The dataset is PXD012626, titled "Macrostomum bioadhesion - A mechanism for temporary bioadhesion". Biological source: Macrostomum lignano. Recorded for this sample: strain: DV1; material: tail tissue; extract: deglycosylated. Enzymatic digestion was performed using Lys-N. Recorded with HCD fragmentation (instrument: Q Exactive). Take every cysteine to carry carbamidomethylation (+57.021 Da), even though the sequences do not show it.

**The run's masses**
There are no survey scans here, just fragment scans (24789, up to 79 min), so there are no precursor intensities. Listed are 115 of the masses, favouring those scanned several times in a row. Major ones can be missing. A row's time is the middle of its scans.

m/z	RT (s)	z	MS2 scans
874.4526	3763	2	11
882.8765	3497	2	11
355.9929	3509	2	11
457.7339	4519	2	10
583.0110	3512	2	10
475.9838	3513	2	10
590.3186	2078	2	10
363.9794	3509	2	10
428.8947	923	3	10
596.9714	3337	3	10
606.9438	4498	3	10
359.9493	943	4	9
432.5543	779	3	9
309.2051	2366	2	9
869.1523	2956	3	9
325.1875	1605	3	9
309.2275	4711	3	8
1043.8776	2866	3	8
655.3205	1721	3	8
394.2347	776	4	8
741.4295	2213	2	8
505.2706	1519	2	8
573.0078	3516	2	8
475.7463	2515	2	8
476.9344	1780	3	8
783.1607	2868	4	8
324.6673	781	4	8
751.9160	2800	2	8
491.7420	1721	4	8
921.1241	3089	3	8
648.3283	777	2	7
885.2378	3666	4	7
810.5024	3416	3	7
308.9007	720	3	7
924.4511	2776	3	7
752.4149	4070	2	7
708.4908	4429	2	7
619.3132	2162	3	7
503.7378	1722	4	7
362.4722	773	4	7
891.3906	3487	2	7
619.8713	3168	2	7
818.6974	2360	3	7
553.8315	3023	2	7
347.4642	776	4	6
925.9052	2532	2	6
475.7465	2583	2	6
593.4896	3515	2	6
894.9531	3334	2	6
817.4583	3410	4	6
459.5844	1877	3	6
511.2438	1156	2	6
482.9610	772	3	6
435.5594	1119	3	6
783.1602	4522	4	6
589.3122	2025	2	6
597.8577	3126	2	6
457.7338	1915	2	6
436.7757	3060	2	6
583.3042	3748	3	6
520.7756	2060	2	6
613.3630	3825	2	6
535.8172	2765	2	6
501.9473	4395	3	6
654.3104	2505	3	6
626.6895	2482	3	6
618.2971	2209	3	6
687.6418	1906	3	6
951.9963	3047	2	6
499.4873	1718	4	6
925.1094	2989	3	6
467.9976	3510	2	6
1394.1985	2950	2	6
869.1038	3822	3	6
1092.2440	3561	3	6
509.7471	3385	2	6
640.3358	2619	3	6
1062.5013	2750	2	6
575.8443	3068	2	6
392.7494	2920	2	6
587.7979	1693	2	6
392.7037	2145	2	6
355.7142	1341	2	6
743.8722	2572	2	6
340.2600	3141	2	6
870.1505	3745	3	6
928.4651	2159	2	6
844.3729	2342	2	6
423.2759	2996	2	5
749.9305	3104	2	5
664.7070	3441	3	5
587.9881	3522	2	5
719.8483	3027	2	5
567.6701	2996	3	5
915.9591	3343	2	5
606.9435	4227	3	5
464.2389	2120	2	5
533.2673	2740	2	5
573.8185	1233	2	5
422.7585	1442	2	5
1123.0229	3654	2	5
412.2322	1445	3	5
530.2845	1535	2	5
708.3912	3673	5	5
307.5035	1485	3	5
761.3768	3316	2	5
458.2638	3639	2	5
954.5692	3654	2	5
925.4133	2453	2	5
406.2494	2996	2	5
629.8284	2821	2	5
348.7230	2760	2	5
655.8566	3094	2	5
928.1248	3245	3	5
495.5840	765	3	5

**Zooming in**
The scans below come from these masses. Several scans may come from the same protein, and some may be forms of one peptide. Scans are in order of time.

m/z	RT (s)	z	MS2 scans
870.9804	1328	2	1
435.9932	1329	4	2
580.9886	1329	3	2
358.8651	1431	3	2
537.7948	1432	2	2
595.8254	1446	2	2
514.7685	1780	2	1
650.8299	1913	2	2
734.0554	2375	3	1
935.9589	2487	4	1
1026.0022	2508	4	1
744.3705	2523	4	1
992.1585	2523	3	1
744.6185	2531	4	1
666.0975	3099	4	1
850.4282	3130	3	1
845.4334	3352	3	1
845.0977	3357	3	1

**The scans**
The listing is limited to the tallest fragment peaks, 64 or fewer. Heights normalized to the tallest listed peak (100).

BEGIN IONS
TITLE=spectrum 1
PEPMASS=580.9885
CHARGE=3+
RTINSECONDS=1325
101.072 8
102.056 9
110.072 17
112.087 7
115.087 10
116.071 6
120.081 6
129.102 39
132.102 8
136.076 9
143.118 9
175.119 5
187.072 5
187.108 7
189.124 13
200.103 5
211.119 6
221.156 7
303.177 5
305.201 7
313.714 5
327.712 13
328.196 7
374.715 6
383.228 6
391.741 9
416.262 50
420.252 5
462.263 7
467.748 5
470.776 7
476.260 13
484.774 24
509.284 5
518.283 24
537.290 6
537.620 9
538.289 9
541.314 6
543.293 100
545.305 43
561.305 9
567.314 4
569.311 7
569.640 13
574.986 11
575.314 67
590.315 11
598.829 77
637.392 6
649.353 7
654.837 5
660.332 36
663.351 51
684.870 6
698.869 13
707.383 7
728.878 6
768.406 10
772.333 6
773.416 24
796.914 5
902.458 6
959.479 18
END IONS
Top hit: KRRAAAQGELDEARGL, very high
Matched peaks: y1 (132.102), y2 (189.124), y4 (416.262), y5 (545.305), y6 (660.332), y7 (773.416), y8 (902.458), y9 (959.479), y14 2+ (728.878), y15 3+ (538.289), b3 2+ (221.156), b6 2+ (327.712), b7 2+ (391.741), b8 2+ (420.252), b9 2+ (484.774), b10 2+ (541.314), b11 2+ (598.829), b12 2+ (663.351), b13 2+ (698.869), y3-NH3 (328.196), b6-NH3 (637.392), b7-NH3 2+ (383.228), b9-NH3 2+ (476.260), b11-NH3 2+ (590.315), b12-NH3 2+ (654.837), b14-NH3 2+ (768.406), b15-NH3 2+ (796.914), precursor-H2O 3+ (574.986), precursor-NH3 3+ (575.314), internal-GE (187.072), internal-AQ (200.103), imm(Q) (101.072), imm(E) (102.056), imm(R-NH3) (112.087)

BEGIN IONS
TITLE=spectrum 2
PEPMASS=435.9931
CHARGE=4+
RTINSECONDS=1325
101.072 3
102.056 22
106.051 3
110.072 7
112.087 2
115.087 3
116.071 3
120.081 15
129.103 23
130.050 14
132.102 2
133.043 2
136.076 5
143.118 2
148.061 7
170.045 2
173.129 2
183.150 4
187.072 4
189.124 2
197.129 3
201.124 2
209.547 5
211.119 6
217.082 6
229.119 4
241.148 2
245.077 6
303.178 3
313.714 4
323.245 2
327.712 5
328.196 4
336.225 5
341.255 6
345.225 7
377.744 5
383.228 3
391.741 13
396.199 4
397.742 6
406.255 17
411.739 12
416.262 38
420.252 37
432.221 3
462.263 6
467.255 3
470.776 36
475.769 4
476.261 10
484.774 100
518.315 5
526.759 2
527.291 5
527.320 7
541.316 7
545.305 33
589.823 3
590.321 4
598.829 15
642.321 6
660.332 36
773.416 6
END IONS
Same neutral mass as scan 1, in a different charge state and at about the same time. Recurring here: that scan's b10 2+, b11 2+, y1, y2, y4, y5, y6 and y7.
Top hit: KRRAAAQGELDEARGL, very high
Matched peaks: y1 (132.102), y2 (189.124), y3 (345.225), y4 (416.262), y5 (545.305), y6 (660.332), y7 (773.416), b6 2+ (327.712), b7 2+ (391.741), b8 2+ (420.252), b9 2+ (484.774), b10 2+ (541.316), b11 2+ (598.829), y3-NH3 (328.196), y5-H2O (527.291), y6-H2O (642.321), b7-NH3 2+ (383.228), b8-NH3 2+ (411.739), b9-H2O 2+ (475.769), b9-NH3 2+ (476.261), b11-H2O 2+ (589.823), b11-NH3 2+ (590.321), internal-GE (187.072), internal-LD-CO (201.124), internal-DE-CO (217.082), internal-LD (229.119), internal-DE (245.077), imm(Q) (101.072), imm(E) (102.056), imm(R-NH3) (112.087)

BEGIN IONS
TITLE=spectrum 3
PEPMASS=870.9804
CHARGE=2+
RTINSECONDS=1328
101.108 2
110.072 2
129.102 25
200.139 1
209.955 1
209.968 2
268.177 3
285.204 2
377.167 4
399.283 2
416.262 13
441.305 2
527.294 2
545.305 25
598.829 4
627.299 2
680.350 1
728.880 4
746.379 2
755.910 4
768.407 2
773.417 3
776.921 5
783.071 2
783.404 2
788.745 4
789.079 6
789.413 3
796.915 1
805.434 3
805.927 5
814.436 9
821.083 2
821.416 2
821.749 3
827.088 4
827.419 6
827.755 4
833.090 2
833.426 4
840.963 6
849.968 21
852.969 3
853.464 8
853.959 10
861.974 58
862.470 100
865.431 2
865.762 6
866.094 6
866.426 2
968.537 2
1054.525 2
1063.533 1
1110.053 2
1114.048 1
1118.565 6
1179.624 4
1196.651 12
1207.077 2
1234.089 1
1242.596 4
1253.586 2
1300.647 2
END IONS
The same neutral mass as scan 1, at another charge and at about the same time. Shared peaks include scan 1's b11 2+, y4, y5, y7 and y14 2+.
Top hit: KRRAAAQGELDEARGL, high
Matched peaks: y4 (416.262), y5 (545.305), y7 (773.417), y13 (1300.647), y14 2+ (728.880), b2 (285.204), b3 (441.305), b9 (968.537), b11 (1196.651), b11 2+ (598.829), b14 2+ (776.921), b15 2+ (805.434), y5-H2O (527.294), b2-NH3 (268.177), b11-NH3 (1179.624), b14-NH3 2+ (768.407), b15-NH3 2+ (796.915), a1 (101.108), precursor-H2O 2+ (861.974), precursor-NH3 2+ (862.470)

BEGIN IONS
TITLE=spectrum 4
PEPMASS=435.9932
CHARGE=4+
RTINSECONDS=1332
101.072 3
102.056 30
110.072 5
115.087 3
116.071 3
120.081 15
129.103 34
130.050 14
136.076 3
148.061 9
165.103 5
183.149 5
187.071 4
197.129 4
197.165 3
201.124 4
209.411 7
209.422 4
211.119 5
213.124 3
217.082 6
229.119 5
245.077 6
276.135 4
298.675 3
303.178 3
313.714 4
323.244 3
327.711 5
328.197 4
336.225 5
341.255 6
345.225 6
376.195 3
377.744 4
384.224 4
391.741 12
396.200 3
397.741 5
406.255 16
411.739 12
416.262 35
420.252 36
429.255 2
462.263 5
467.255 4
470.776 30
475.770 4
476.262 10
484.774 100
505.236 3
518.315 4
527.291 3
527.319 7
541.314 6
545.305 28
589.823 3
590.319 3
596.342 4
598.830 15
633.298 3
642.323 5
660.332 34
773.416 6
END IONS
The same neutral mass as scan 1, in a different charge state and at about the same time. Shared peaks include that scan's b8 2+, b9 2+, b10 2+, b11 2+, y4, y5, y6 and y7.
Top hit: KRRAAAQGELDEARGL, very high
Matched peaks: y3 (345.225), y4 (416.262), y5 (545.305), y6 (660.332), y7 (773.416), b6 2+ (327.711), b7 2+ (391.741), b8 2+ (420.252), b9 2+ (484.774), b10 2+ (541.314), b11 2+ (598.830), y3-NH3 (328.197), y5-H2O (527.291), y6-H2O (642.323), b8-NH3 2+ (411.739), b9-H2O 2+ (475.770), b9-NH3 2+ (476.262), b11-H2O 2+ (589.823), b11-NH3 2+ (590.319), internal-GE (187.071), internal-LD-CO (201.124), internal-DE-CO (217.082), internal-LD (229.119), internal-DE (245.077), imm(Q) (101.072), imm(E) (102.056)

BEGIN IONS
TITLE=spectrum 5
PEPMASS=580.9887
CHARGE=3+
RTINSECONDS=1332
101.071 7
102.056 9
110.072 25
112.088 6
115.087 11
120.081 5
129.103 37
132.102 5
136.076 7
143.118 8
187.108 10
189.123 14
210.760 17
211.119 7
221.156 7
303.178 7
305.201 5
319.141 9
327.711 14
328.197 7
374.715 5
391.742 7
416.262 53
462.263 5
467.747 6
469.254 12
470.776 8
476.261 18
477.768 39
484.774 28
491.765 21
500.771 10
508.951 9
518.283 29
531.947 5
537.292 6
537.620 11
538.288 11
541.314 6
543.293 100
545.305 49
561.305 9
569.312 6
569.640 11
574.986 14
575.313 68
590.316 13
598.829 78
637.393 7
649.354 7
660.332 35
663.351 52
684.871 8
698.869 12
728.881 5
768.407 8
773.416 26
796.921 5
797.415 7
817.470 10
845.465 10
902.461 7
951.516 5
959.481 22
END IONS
The same neutral mass as scan 4, at another charge and at about the same time. Recurring here: that scan's b7 2+, b9 2+, b10 2+, b11 2+, y4, y5, y6 and y7.
Top hit: KRRAAAQGELDEARGL, very high
Matched peaks: y1 (132.102), y2 (189.123), y4 (416.262), y5 (545.305), y6 (660.332), y7 (773.416), y8 (902.461), y9 (959.481), y14 2+ (728.881), y15 3+ (538.288), b3 2+ (221.156), b6 2+ (327.711), b7 2+ (391.742), b9 2+ (484.774), b10 2+ (541.314), b11 2+ (598.829), b12 2+ (663.351), b13 2+ (698.869), y3-NH3 (328.197), b6-NH3 (637.393), b9-NH3 (951.516), b9-NH3 2+ (476.261), b11-NH3 2+ (590.316), b14-NH3 2+ (768.407), b15-NH3 2+ (796.921), precursor-H2O 3+ (574.986), precursor-NH3 3+ (575.313), imm(Q) (101.071), imm(E) (102.056), imm(R-NH3) (112.088)

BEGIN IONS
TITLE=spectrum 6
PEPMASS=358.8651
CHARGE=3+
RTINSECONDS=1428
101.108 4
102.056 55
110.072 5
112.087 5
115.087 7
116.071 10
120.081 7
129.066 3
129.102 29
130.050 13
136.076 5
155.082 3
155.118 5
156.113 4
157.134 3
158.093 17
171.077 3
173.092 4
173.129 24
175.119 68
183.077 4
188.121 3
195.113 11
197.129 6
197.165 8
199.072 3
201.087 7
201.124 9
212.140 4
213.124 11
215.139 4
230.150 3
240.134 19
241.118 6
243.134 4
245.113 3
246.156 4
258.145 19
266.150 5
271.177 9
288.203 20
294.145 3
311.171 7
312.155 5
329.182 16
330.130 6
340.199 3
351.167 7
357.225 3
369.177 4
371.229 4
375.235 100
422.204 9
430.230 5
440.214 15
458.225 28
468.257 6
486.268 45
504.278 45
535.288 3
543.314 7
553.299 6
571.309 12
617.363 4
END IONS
Top hit: KEAELESLR, very high
Matched peaks: y1 (175.119), y2 (288.203), y3 (375.235), y3 2+ (188.121), y4 (504.278), y5 (617.363), b2 (258.145), b3 (329.182), b4 (458.225), b5 (571.309), y1-NH3 (158.093), y2-NH3 (271.177), y3-H2O (357.225), y4-H2O (486.268), b2-H2O (240.134), b2-NH3 (241.118), b3-H2O (311.171), b3-NH3 (312.155), b4-H2O (440.214), b5-H2O (553.299), a1 (101.108), a2 (230.150), a4 (430.230), a5 (543.314), internal-EA-CO (173.092), internal-SL-CO (173.129), internal-EA-H2O (183.077), internal-EA (201.087), internal-SL (201.124), internal-EL-CO (215.139), internal-EL (243.134), internal-EAE (330.130), imm(E) (102.056), imm(R-NH3) (112.087)

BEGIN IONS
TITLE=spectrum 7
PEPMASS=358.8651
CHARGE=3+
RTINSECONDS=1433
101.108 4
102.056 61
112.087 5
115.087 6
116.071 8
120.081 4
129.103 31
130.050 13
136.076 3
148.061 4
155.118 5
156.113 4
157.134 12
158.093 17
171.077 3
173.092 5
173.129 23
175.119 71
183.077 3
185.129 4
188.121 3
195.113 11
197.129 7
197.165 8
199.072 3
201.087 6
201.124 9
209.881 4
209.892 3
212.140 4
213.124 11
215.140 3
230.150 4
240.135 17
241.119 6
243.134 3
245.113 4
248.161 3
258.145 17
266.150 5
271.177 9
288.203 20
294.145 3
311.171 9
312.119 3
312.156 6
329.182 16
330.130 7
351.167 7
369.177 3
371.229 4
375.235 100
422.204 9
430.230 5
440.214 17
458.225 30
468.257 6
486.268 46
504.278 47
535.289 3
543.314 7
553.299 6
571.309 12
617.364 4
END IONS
Same precursor as scan 6 and at about the same time. Shared peaks include scan 6's b4, b5, y1, y2, y3, y3 2+, y4 and y5.
Top hit: KEAELESLR, very high
Matched peaks: y1 (175.119), y2 (288.203), y3 (375.235), y3 2+ (188.121), y4 (504.278), y5 (617.364), b2 (258.145), b3 (329.182), b4 (458.225), b5 (571.309), y1-NH3 (158.093), y2-NH3 (271.177), y4-H2O (486.268), b2-H2O (240.135), b2-NH3 (241.119), b3-H2O (311.171), b3-NH3 (312.156), b4-H2O (440.214), b5-H2O (553.299), a1 (101.108), a2 (230.150), a4 (430.230), a5 (543.314), internal-EA-CO (173.092), internal-SL-CO (173.129), internal-EA-H2O (183.077), internal-EA (201.087), internal-SL (201.124), internal-EL-CO (215.140), internal-EL (243.134), internal-EAE-H2O (312.119), internal-EAE (330.130), imm(E) (102.056), imm(R-NH3) (112.087)

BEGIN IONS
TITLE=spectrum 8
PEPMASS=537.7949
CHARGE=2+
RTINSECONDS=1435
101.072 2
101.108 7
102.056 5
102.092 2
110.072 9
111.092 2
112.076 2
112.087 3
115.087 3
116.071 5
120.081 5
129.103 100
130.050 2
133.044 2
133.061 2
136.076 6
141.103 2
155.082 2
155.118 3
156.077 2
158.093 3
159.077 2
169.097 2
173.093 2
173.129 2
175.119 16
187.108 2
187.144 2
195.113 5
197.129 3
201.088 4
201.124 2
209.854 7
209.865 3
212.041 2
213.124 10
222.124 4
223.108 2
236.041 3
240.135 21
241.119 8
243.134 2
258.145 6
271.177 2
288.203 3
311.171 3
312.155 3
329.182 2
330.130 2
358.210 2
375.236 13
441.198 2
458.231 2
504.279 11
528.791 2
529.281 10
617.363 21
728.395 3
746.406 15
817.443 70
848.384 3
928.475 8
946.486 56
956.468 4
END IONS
The same neutral mass as scan 6, at another charge and at about the same time. Shared peaks include scan 6's b2, b3, y1, y2, y3, y4 and y5.
Top hit: KEAELESLR, very high
Matched peaks: y1 (175.119), y2 (288.203), y3 (375.236), y4 (504.279), y5 (617.363), y6 (746.406), y7 (817.443), y8 (946.486), b2 (258.145), b3 (329.182), y1-NH3 (158.093), y2-NH3 (271.177), y3-NH3 (358.210), y6-H2O (728.395), y8-H2O (928.475), b2-H2O (240.135), b2-NH3 (241.119), b3-H2O (311.171), b3-NH3 (312.155), b4-NH3 (441.198), a1 (101.108), precursor-H2O 2+ (528.791), precursor-NH3 2+ (529.281), internal-EA-CO (173.093), internal-SL-CO (173.129), internal-EA (201.088), internal-SL (201.124), internal-EL (243.134), internal-EAE (330.130), imm(E) (102.056), imm(R-NH3) (112.087)

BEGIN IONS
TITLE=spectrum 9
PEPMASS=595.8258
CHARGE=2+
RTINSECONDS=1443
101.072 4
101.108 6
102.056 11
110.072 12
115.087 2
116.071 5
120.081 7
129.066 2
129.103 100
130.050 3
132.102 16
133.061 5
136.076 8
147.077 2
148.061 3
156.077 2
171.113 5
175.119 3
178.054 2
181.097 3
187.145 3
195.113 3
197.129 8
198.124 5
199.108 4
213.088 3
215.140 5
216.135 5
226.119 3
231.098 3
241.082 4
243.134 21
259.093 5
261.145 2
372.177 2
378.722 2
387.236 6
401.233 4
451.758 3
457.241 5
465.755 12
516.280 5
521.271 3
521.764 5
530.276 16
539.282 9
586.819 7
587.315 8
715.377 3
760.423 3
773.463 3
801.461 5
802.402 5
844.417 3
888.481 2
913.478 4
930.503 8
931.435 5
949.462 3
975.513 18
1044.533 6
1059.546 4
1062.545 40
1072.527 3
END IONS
Top hit: KSSQRTIEEL, very high
Matched peaks: y1 (132.102), y2 (261.145), y6 (760.423), y7 (888.481), y8 (975.513), y9 (1062.545), b2 (216.135), b7 (801.461), b7 2+ (401.233), b8 (930.503), b8 2+ (465.755), b9 (1059.546), b9 2+ (530.276), y2-H2O (243.134), y3-H2O (372.177), y9-H2O (1044.533), b2-H2O (198.124), b2-NH3 (199.108), b8-NH3 (913.478), b8-NH3 2+ (457.241), b9-H2O 2+ (521.271), b9-NH3 2+ (521.764), a1 (101.108), a7 (773.463), precursor-H2O 2+ (586.819), internal-TI-CO (187.145), internal-TI-H2O (197.129), internal-TI (215.140), internal-EE-CO (231.098), internal-EE-H2O (241.082), internal-EE (259.093), imm(Q) (101.072), imm(E) (102.056), precursor-H2O 2+ isotope (587.315)

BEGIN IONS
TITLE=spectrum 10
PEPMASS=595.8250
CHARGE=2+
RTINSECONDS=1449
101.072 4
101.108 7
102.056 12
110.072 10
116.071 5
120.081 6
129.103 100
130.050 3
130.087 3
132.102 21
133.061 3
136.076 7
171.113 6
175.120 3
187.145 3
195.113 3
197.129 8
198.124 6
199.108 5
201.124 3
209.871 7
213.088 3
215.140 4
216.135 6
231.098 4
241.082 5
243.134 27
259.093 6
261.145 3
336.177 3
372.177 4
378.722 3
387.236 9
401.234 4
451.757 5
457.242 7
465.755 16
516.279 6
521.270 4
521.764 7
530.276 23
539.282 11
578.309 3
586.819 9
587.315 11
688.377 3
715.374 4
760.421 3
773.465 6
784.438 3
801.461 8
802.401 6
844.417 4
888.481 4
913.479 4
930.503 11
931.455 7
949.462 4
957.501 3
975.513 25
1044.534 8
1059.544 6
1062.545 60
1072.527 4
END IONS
Same precursor as scan 9 and at about the same time. Recurring here: that scan's b9, b9 2+, y1, y2, y6, y7, y8 and y9.
Top hit: KSSQRTIEEL, very high
Matched peaks: y1 (132.102), y2 (261.145), y6 (760.421), y7 (888.481), y8 (975.513), y9 (1062.545), b2 (216.135), b6 (688.377), b7 (801.461), b7 2+ (401.234), b8 (930.503), b8 2+ (465.755), b9 (1059.544), b9 2+ (530.276), y2-H2O (243.134), y3-H2O (372.177), y8-H2O (957.501), y9-H2O (1044.534), b2-H2O (198.124), b2-NH3 (199.108), b6-NH3 2+ (336.177), b7-NH3 (784.438), b8-NH3 (913.479), b8-NH3 2+ (457.242), b9-H2O 2+ (521.270), b9-NH3 2+ (521.764), a1 (101.108), a7 (773.465), precursor-H2O 2+ (586.819), internal-TI-CO (187.145), internal-TI-H2O (197.129), internal-TI (215.140), internal-EE-CO (231.098), internal-EE-H2O (241.082), internal-EE (259.093), imm(Q) (101.072), imm(E) (102.056)

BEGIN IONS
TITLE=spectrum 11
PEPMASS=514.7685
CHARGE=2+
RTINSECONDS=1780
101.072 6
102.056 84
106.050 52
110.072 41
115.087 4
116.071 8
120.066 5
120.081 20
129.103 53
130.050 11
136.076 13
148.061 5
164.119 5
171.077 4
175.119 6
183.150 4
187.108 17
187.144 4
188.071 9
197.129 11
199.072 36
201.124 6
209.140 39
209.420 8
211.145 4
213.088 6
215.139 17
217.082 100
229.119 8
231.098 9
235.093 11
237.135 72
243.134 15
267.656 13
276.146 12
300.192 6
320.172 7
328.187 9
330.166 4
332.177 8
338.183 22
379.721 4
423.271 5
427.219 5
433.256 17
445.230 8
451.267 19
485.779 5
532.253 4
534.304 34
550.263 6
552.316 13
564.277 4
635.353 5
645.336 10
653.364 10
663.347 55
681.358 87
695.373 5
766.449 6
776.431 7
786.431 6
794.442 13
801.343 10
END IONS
Top hit: HVTITEIES, very high
Matched peaks: y1 (106.050), y2 (235.093), b2 (237.135), b3 (338.183), b4 (451.267), b5 (552.316), b6 (681.358), b7 (794.442), y2-H2O (217.082), y3-H2O (330.166), b3-H2O (320.172), b4-H2O (433.256), b5-H2O (534.304), b5-H2O 2+ (267.656), b6-H2O (663.347), b6-H2O 2+ (332.177), b7-H2O (776.431), a2 (209.140), a4 (423.271), a6 (653.364), a7 (766.449), internal-TI-CO (187.144), internal-TI-H2O (197.129), internal-VT (201.124), internal-TE-H2O (213.088), internal-TI (215.139), internal-TE (231.098), internal-EI (243.134), internal-TITE (445.230), imm(E) (102.056), imm(H) (110.072)

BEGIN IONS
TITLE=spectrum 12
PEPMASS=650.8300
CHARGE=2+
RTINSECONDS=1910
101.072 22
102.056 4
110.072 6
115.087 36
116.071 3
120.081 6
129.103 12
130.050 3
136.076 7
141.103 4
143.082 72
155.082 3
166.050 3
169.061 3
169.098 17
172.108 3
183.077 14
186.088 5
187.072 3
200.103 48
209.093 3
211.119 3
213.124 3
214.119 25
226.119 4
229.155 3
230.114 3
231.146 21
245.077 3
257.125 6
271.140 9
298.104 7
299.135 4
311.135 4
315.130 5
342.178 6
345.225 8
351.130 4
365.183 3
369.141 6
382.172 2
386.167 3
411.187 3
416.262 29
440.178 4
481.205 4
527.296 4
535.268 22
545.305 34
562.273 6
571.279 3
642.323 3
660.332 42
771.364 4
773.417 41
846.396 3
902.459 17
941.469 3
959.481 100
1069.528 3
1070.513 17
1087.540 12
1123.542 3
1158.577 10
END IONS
Against scan 2, this peptide measures about 440.30 Da lighter. The peaks in common include scan 2's y3, y4, y5, y6 and y7.
Top hit: AAAQGELDEARGL, very high
Matched peaks: y3 (345.225), y4 (416.262), y5 (545.305), y6 (660.332), y7 (773.417), y8 (902.459), y9 (959.481), y10 (1087.540), y11 (1158.577), b2 (143.082), b3 (214.119), b4 (342.178), y5-H2O (527.296), y9-H2O (941.469), y10-H2O (1069.528), y10-NH3 (1070.513), y10-H2O 2+ (535.268), y11-NH3 2+ (571.279), b5-NH3 (382.172), a2 (115.087), internal-GE-H2O (169.061), internal-AQ-CO (172.108), internal-QG (186.088), internal-GE (187.072), internal-AQ (200.103), internal-DE (245.077), internal-AQG (257.125), internal-AAQ (271.140), internal-QGE (315.130), internal-AQGE (386.167), imm(Q) (101.072), imm(E) (102.056)

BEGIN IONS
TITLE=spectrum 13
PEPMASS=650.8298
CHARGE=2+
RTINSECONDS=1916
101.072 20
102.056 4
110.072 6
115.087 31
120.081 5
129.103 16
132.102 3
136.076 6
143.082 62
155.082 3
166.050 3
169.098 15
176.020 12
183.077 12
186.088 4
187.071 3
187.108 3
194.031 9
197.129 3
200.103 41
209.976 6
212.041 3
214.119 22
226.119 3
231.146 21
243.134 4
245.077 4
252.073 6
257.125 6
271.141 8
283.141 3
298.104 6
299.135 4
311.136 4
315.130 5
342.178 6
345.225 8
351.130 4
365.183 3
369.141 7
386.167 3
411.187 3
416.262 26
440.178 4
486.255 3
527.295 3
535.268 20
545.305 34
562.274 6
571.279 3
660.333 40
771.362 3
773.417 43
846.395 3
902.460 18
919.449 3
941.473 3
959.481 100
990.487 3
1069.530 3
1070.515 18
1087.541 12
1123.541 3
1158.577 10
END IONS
Same precursor as scan 12 and at about the same time. The peaks in common include scan 12's y4, y5, y6, y7, y8, y9, y10 and y11.
Top hit: AAAQGELDEARGL, very high
Matched peaks: y1 (132.102), y3 (345.225), y4 (416.262), y5 (545.305), y6 (660.333), y7 (773.417), y8 (902.460), y9 (959.481), y10 (1087.541), y11 (1158.577), b2 (143.082), b3 (214.119), b4 (342.178), y5-H2O (527.295), y9-H2O (941.473), y10-H2O (1069.530), y10-NH3 (1070.515), y10-H2O 2+ (535.268), y11-NH3 2+ (571.279), a2 (115.087), internal-QG (186.088), internal-GE (187.071), internal-AQ (200.103), internal-EL (243.134), internal-DE (245.077), internal-AQG (257.125), internal-AAQ (271.141), internal-QGE (315.130), internal-AQGE (386.167), imm(Q) (101.072), imm(E) (102.056)

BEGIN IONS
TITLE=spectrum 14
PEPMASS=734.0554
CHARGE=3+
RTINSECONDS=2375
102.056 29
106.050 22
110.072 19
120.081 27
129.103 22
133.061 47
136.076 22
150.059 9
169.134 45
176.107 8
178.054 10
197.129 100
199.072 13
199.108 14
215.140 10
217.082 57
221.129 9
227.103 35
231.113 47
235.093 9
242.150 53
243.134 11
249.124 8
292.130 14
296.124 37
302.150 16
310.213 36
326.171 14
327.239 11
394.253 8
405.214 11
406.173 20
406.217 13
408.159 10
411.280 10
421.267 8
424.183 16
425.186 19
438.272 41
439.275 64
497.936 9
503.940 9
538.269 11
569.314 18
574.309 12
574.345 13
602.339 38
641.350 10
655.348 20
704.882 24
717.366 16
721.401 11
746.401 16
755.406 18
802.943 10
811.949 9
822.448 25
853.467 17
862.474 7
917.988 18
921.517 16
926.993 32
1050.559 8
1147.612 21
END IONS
Top hit: KSSQRTIEELHVTITEIES, high
Matched peaks: y1 (106.050), y2 (235.093), b11 2+ (655.348), b12 2+ (704.882), b13 2+ (755.406), b14 2+ (811.949), b15 2+ (862.474), b16 2+ (926.993), y2-H2O (217.082), b2-NH3 (199.108), b5-H2O (569.314), b13-H2O 2+ (746.401), b14-H2O 2+ (802.943), b15-H2O 2+ (853.467), b16-H2O 2+ (917.988), imm(E) (102.056), imm(H) (110.072)

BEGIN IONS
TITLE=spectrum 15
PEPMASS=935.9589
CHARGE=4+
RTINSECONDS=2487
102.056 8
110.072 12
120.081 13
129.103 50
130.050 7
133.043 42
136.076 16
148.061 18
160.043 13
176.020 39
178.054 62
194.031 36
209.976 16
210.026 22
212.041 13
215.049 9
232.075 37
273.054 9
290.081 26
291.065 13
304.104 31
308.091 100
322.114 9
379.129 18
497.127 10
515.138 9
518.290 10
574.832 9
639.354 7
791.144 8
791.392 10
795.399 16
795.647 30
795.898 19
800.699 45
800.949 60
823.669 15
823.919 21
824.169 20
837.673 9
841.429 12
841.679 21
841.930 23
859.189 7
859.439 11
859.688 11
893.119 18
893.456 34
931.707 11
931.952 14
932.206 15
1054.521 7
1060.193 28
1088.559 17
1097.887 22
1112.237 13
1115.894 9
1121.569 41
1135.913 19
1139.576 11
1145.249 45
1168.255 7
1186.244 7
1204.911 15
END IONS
Top hit: KGLQSRVHELETYLEEERRAHDATQSNLAACE, high
Matched peaks: y1 (148.061), y2 (308.091), y3 (379.129), y31 3+ (1204.911), b9 2+ (518.290), b10 2+ (574.832), b11 2+ (639.354), b22 3+ (893.119), b27 3+ (1060.193), b28 3+ (1097.887), b29 3+ (1121.569), b30 3+ (1145.249), y1-H2O (130.050), y2-H2O (290.081), precursor-NH3 4+ (931.707), imm(E) (102.056), imm(H) (110.072), imm(C(cam)) (133.043), imm(Y) (136.076), b22 3+ isotope (893.456), precursor-NH3 4+ isotope (931.952), precursor-NH3 4+ 2nd isotope (932.206)

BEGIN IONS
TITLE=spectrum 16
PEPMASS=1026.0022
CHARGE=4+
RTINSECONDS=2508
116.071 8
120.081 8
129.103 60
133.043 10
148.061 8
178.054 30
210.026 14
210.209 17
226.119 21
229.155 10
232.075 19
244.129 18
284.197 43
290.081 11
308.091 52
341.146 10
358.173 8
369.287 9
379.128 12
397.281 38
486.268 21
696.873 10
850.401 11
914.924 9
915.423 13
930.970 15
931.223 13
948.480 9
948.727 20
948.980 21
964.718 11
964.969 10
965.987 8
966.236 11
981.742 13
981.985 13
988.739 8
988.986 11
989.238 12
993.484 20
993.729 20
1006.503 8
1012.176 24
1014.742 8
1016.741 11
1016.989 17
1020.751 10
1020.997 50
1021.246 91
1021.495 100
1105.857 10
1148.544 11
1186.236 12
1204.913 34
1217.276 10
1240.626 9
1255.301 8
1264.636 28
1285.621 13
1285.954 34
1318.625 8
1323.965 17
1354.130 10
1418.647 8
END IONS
Top hit: KDNKGLQSRVHELETYLEEERRAHDATQSNLAACE at M+3, high
Matched peaks: y1 (148.061), y2 (308.091), y3 (379.128), y15 2+ (850.401), y16 2+ (914.924), y31 3+ (1204.913), y33 3+ (1285.621), y34 3+ (1323.965), b2 (244.129), b3 (358.173), b4 (486.268), b12 2+ (696.873), b25 3+ (1012.176), b32 3+ (1240.626), y2-H2O (290.081), b2-H2O (226.119), b3-NH3 (341.146), precursor-H2O 4+ (1020.751), precursor-NH3 4+ (1020.997), imm(C(cam)) (133.043), y16 2+ isotope (915.423), precursor-NH3 4+ isotope (1021.246), precursor-NH3 4+ 2nd isotope (1021.495), y33 3+ isotope (1285.954)

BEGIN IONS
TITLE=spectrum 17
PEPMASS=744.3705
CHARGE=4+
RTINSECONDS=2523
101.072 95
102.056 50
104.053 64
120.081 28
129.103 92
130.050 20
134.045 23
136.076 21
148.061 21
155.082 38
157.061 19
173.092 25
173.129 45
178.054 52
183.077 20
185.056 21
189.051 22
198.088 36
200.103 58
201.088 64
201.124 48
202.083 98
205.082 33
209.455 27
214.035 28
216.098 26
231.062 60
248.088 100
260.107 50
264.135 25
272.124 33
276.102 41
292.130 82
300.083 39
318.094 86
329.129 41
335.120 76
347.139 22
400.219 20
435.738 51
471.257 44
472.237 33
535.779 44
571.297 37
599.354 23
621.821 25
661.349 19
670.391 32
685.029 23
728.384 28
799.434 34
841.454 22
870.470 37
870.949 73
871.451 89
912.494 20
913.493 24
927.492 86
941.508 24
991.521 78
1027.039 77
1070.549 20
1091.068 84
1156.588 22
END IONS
Top hit: KAKAAEAEAAEATGRLGDLQAQMQSLSND, very high
Matched peaks: y1 (134.045), y2 (248.088), y3 (335.120), b6 (599.354), b7 (670.391), b8 (799.434), b8 2+ (400.219), b9 (870.470), b9 2+ (435.738), b10 (941.508), b10 2+ (471.257), b11 (1070.549), b11 2+ (535.779), b12 2+ (571.297), b13 2+ (621.821), b15 2+ (728.384), b18 2+ (870.949), b19 2+ (927.492), b20 2+ (991.521), b20 3+ (661.349), b21 2+ (1027.039), b21 3+ (685.029), b22 2+ (1091.068), b23 2+ (1156.588), y2-NH3 (231.062), y3-NH3 (318.094), internal-AT-H2O (155.082), internal-AT (173.092), internal-SL-CO (173.129), internal-AE-H2O (183.077), internal-QS-H2O (198.088), internal-QA (200.103), internal-AE (201.088), internal-SL (201.124), internal-SN (202.083), internal-QS (216.098), internal-QM (260.107), internal-AAE (272.124), internal-MQS-H2O (329.129), internal-MQS (347.139), imm(Q) (101.072), imm(E) (102.056), imm(M) (104.053), b18 2+ isotope (871.451)

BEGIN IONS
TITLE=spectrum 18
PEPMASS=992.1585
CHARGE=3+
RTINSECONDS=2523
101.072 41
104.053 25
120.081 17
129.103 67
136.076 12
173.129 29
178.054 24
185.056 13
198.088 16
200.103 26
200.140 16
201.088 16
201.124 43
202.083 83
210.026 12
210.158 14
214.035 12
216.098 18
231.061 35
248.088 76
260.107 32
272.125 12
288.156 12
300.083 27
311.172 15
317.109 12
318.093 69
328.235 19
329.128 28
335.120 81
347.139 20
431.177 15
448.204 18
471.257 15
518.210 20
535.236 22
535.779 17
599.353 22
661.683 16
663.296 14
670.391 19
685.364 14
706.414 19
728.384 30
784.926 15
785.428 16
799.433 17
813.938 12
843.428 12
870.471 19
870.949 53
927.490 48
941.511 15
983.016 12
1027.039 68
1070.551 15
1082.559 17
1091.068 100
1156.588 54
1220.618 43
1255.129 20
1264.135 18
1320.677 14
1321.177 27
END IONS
Same neutral mass as scan 17, in a different charge state and at about the same time. Recurring here: scan 17's b15 2+, b18 2+, b19 2+, b21 2+, b22 2+, b23 2+, y2 and y3.
Top hit: KAKAAEAEAAEATGRLGDLQAQMQSLSND, very high
Matched peaks: y2 (248.088), y3 (335.120), y4 (448.204), y5 (535.236), y6 (663.296), b2 (200.140), b3 (328.235), b6 (599.353), b7 (670.391), b8 (799.433), b9 (870.471), b10 (941.511), b10 2+ (471.257), b11 (1070.551), b11 2+ (535.779), b15 2+ (728.384), b16 2+ (784.926), b18 2+ (870.949), b19 2+ (927.490), b21 2+ (1027.039), b22 2+ (1091.068), b23 2+ (1156.588), b24 2+ (1220.618), b25 2+ (1264.135), b26 2+ (1320.677), y2-NH3 (231.061), y3-H2O (317.109), y3-NH3 (318.093), y4-NH3 (431.177), y5-NH3 (518.210), b20-NH3 2+ (983.016), b22-NH3 2+ (1082.559), b25-H2O 2+ (1255.129), internal-SL-CO (173.129), internal-QS-H2O (198.088), internal-QA (200.103), internal-AE (201.088), internal-SL (201.124), internal-SN (202.083), internal-QS (216.098), internal-QM (260.107), internal-AAE (272.125), internal-SLS (288.156), internal-MQS-H2O (329.128), internal-MQS (347.139), imm(Q) (101.072), imm(M) (104.053), b16 2+ isotope (785.428), b26 2+ isotope (1321.177)

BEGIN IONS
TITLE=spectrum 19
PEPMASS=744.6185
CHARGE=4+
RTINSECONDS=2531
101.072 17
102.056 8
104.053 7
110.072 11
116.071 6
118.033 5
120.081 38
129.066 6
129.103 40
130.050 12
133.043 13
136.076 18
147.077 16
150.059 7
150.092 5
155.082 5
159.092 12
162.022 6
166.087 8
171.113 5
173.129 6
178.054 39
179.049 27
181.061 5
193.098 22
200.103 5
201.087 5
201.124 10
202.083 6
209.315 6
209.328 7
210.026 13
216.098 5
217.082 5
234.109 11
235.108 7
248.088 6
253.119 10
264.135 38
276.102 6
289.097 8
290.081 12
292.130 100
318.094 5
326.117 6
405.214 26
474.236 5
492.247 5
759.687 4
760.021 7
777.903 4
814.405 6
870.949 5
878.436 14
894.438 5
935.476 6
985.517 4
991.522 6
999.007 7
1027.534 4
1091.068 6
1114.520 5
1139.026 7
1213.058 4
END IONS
Top hit: KAKAAEAEAAEATGRLGDLQAQMQSLSND at M+1, very low; alternatively KAKAAEAEAAEATGRLGDLQAQMQ(deam)SLSND, very low; alternatively KAKAAEAEAAEATGRLGDLQAQMQSLSN(deam)D, very low
Either deamidation, or the instrument picked a heavier isotope.
Matched peaks under the best match: y2 (248.088), b18 2+ (870.949), b20 2+ (991.522), b22 2+ (1091.068), y3-NH3 (318.094), imm(Q) (101.072), imm(E) (102.056), imm(M) (104.053)

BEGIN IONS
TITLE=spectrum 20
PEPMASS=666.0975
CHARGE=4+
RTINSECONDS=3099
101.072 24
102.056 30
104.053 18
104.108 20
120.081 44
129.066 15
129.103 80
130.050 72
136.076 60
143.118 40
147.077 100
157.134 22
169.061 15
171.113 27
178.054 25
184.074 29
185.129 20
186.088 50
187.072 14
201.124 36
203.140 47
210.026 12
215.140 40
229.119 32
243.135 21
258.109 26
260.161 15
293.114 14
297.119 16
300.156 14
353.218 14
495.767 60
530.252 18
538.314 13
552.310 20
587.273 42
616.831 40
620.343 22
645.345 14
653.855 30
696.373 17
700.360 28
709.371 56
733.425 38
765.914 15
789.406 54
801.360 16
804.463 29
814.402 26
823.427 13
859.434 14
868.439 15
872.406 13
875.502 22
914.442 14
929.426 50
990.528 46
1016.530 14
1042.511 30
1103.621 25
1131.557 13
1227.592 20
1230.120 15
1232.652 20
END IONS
Top hit: KKYEALAADLEGQIDNLGRMNAGLA, very high
Matched peaks: y2 (203.140), y3 (260.161), y8 (789.406), y10 (1016.530), y11 (1131.557), b2 2+ (129.103), b5 (620.343), b6 (733.425), b7 (804.463), b8 (875.502), b9 (990.528), b9 2+ (495.767), b10 (1103.621), b10 2+ (552.310), b11 (1232.652), b11 2+ (616.831), b12 2+ (645.345), b13 2+ (709.371), b14 2+ (765.914), b15 2+ (823.427), b23 2+ (1230.120), y2-H2O (185.129), b13-H2O 2+ (700.360), internal-AG (129.066), internal-LG-CO (143.118), internal-LG (171.113), internal-GQ (186.088), internal-AD (187.072), internal-DL-CO (201.124), internal-LE-CO (215.140), internal-DL (229.119), internal-LE (243.135), internal-AAD (258.109), internal-YE (293.114), internal-ADL (300.156), imm(Q) (101.072), imm(E) (102.056), imm(M) (104.053), imm(Y) (136.076)

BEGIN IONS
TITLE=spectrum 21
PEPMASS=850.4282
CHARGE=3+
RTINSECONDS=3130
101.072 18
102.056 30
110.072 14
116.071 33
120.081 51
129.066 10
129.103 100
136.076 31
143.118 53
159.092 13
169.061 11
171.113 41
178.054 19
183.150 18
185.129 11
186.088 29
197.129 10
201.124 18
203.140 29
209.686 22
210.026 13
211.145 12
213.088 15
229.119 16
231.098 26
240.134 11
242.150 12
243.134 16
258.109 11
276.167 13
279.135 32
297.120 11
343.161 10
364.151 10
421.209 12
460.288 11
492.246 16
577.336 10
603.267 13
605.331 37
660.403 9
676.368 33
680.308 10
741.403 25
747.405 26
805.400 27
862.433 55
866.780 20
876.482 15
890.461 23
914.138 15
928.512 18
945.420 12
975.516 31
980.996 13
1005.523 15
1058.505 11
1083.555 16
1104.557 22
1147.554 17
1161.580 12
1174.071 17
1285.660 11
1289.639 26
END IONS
Top hit: KYEALAADLEGQIDNLGRM(ox)NAGLA, very high
Matched peaks: y2 (203.140), y8 (805.400), y11 (1147.554), b3 (421.209), b4 (492.246), b5 (605.331), b6 (676.368), b7 (747.405), b8 (862.433), b9 (975.516), b10 (1104.557), b11 (1161.580), b12 (1289.639), b22 2+ (1174.071), y2-H2O (185.129), y3-H2O (242.150), y8-CH4SO (741.403), y11-CH4SO (1083.555), a5 (577.336), internal-AAD (258.109), internal-IDN (343.161), internal-YEA (364.151), imm(Q) (101.072), imm(E) (102.056), imm(Y) (136.076)

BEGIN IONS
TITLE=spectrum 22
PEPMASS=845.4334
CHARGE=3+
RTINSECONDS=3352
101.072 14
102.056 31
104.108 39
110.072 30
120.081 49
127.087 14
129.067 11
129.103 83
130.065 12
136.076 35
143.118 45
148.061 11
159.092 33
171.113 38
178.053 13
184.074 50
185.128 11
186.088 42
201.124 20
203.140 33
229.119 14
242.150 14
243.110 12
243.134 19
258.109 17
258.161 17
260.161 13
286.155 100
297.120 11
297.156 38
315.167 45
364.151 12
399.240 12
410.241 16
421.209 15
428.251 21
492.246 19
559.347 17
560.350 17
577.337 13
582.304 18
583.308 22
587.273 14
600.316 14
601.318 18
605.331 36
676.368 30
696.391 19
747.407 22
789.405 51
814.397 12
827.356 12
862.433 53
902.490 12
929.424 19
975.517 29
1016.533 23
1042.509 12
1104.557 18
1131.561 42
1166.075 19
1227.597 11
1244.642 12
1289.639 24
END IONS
Top hit: KYEALAADLEGQIDNLGRMNAGLA at M+1, very high
Matched peaks: y2 (203.140), y3 (260.161), y8 (789.405), y9 (902.490), y10 (1016.533), y11 (1131.561), y12 (1244.642), b3 (421.209), b4 (492.246), b5 (605.331), b6 (676.368), b7 (747.407), b8 (862.433), b9 (975.517), b10 (1104.557), b12 (1289.639), b22 2+ (1166.075), y2-H2O (185.128), y3-H2O (242.150), a5 (577.337), internal-NAG (243.110), internal-AAD (258.109), internal-YEA (364.151), imm(Q) (101.072), imm(E) (102.056), imm(Y) (136.076)

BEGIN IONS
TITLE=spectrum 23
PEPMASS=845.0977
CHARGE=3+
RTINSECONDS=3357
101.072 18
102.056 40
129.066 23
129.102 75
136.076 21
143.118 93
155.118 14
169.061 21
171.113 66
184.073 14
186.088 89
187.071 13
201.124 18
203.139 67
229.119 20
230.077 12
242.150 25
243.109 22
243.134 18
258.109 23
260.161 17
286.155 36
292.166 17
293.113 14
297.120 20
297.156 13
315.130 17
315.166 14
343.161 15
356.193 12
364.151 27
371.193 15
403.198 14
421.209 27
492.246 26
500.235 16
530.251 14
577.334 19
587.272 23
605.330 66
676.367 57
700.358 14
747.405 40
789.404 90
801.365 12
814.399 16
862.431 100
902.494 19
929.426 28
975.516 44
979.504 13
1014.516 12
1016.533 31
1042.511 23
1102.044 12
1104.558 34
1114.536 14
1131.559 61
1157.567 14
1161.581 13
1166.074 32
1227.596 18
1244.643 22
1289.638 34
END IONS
Relative to scan 21, this peptide measures about 15.99 Da lighter. Recurring here: scan 21's b6, b7, b8, b9, b10, b11, b12 and y2. Moved by the same mass, divided by the ion's charge: that scan's b22 2+ to 1166.074, y8 to 789.404, y11 to 1131.559.
Top hit: KYEALAADLEGQIDNLGRMNAGLA, very high
Matched peaks: y2 (203.139), y3 (260.161), y8 (789.404), y9 (902.494), y10 (1016.533), y11 (1131.559), y12 (1244.643), b2 (292.166), b3 (421.209), b4 (492.246), b5 (605.330), b6 (676.367), b7 (747.405), b8 (862.431), b9 (975.516), b10 (1104.558), b11 (1161.581), b12 (1289.638), b18 2+ (979.504), b20 2+ (1102.044), b22 2+ (1166.074), y3-H2O (242.150), y11-NH3 (1114.536), b3-H2O (403.198), b22-NH3 2+ (1157.567), a5 (577.334), internal-AG (129.066), internal-LG-CO (143.118), internal-LG (171.113), internal-GQ (186.088), internal-AD (187.071), internal-DL-CO (201.124), internal-DL (229.119), internal-DN (230.077), internal-NAG (243.109), internal-LE (243.134), internal-AAD (258.109), internal-YE (293.113), internal-EGQ-H2O (297.120), internal-EGQ (315.130), internal-IDN (343.161), internal-NAGL (356.193), internal-YEA (364.151), internal-LAAD (371.193), imm(Q) (101.072), imm(E) (102.056), imm(Y) (136.076)

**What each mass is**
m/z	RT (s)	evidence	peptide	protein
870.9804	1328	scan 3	KRRAAAQGELDEARGL	Uncharacterized protein (A0A267EM05)
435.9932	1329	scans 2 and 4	KRRAAAQGELDEARGL	Uncharacterized protein (A0A267EM05)
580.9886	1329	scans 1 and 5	KRRAAAQGELDEARGL	Uncharacterized protein (A0A267EM05)
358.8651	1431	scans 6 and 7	KEAELESLR	Uncharacterized protein (A0A267EM05)
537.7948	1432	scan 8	KEAELESLR	Uncharacterized protein (A0A267EM05)
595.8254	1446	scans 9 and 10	KSSQRTIEEL	Uncharacterized protein (A0A267EM05)
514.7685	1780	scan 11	HVTITEIES	Uncharacterized protein (A0A267EM05)
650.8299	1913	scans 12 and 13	AAAQGELDEARGL	Uncharacterized protein (A0A267EM05)
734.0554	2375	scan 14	KSSQRTIEELHVTITEIES	Uncharacterized protein (A0A267EM05)
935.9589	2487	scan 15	KGLQSRVHELETYLEEERRAHDATQSNLAACE	Uncharacterized protein (A0A267EM05)
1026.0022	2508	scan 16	KDNKGLQSRVHELETYLEEERRAHDATQSNLAACE at M+3	Uncharacterized protein (A0A267EM05)
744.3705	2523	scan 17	KAKAAEAEAAEATGRLGDLQAQMQSLSND	Uncharacterized protein (A0A267EM05)
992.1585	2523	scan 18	KAKAAEAEAAEATGRLGDLQAQMQSLSND	Uncharacterized protein (A0A267EM05)
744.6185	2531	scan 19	KAKAAEAEAAEATGRLGDLQAQMQSLSND at M+1 (only a guess)	Uncharacterized protein (A0A267EM05), if the peptide is right
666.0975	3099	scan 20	KKYEALAADLEGQIDNLGRMNAGLA	Uncharacterized protein (A0A267EM05)
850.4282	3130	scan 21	KYEALAADLEGQIDNLGRM(ox)NAGLA	Uncharacterized protein (A0A267EM05)
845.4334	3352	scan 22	KYEALAADLEGQIDNLGRMNAGLA at M+1	Uncharacterized protein (A0A267EM05)
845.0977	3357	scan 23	KYEALAADLEGQIDNLGRMNAGLA	Uncharacterized protein (A0A267EM05)

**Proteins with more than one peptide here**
- Scans 1, 2, 3, 4, 5, 6, 7, 8, 9, 10, 11, 12, 13, 14, 15, 16, 17, 18, 20, 21, 22 and 23: 11 peptides of Uncharacterized protein (BOX15_Mlig010720g2, A0A267EM05). These scans cover residues 522-549, 560-635 and 642-670 of its 894 residues. Scan 19 may belong here too.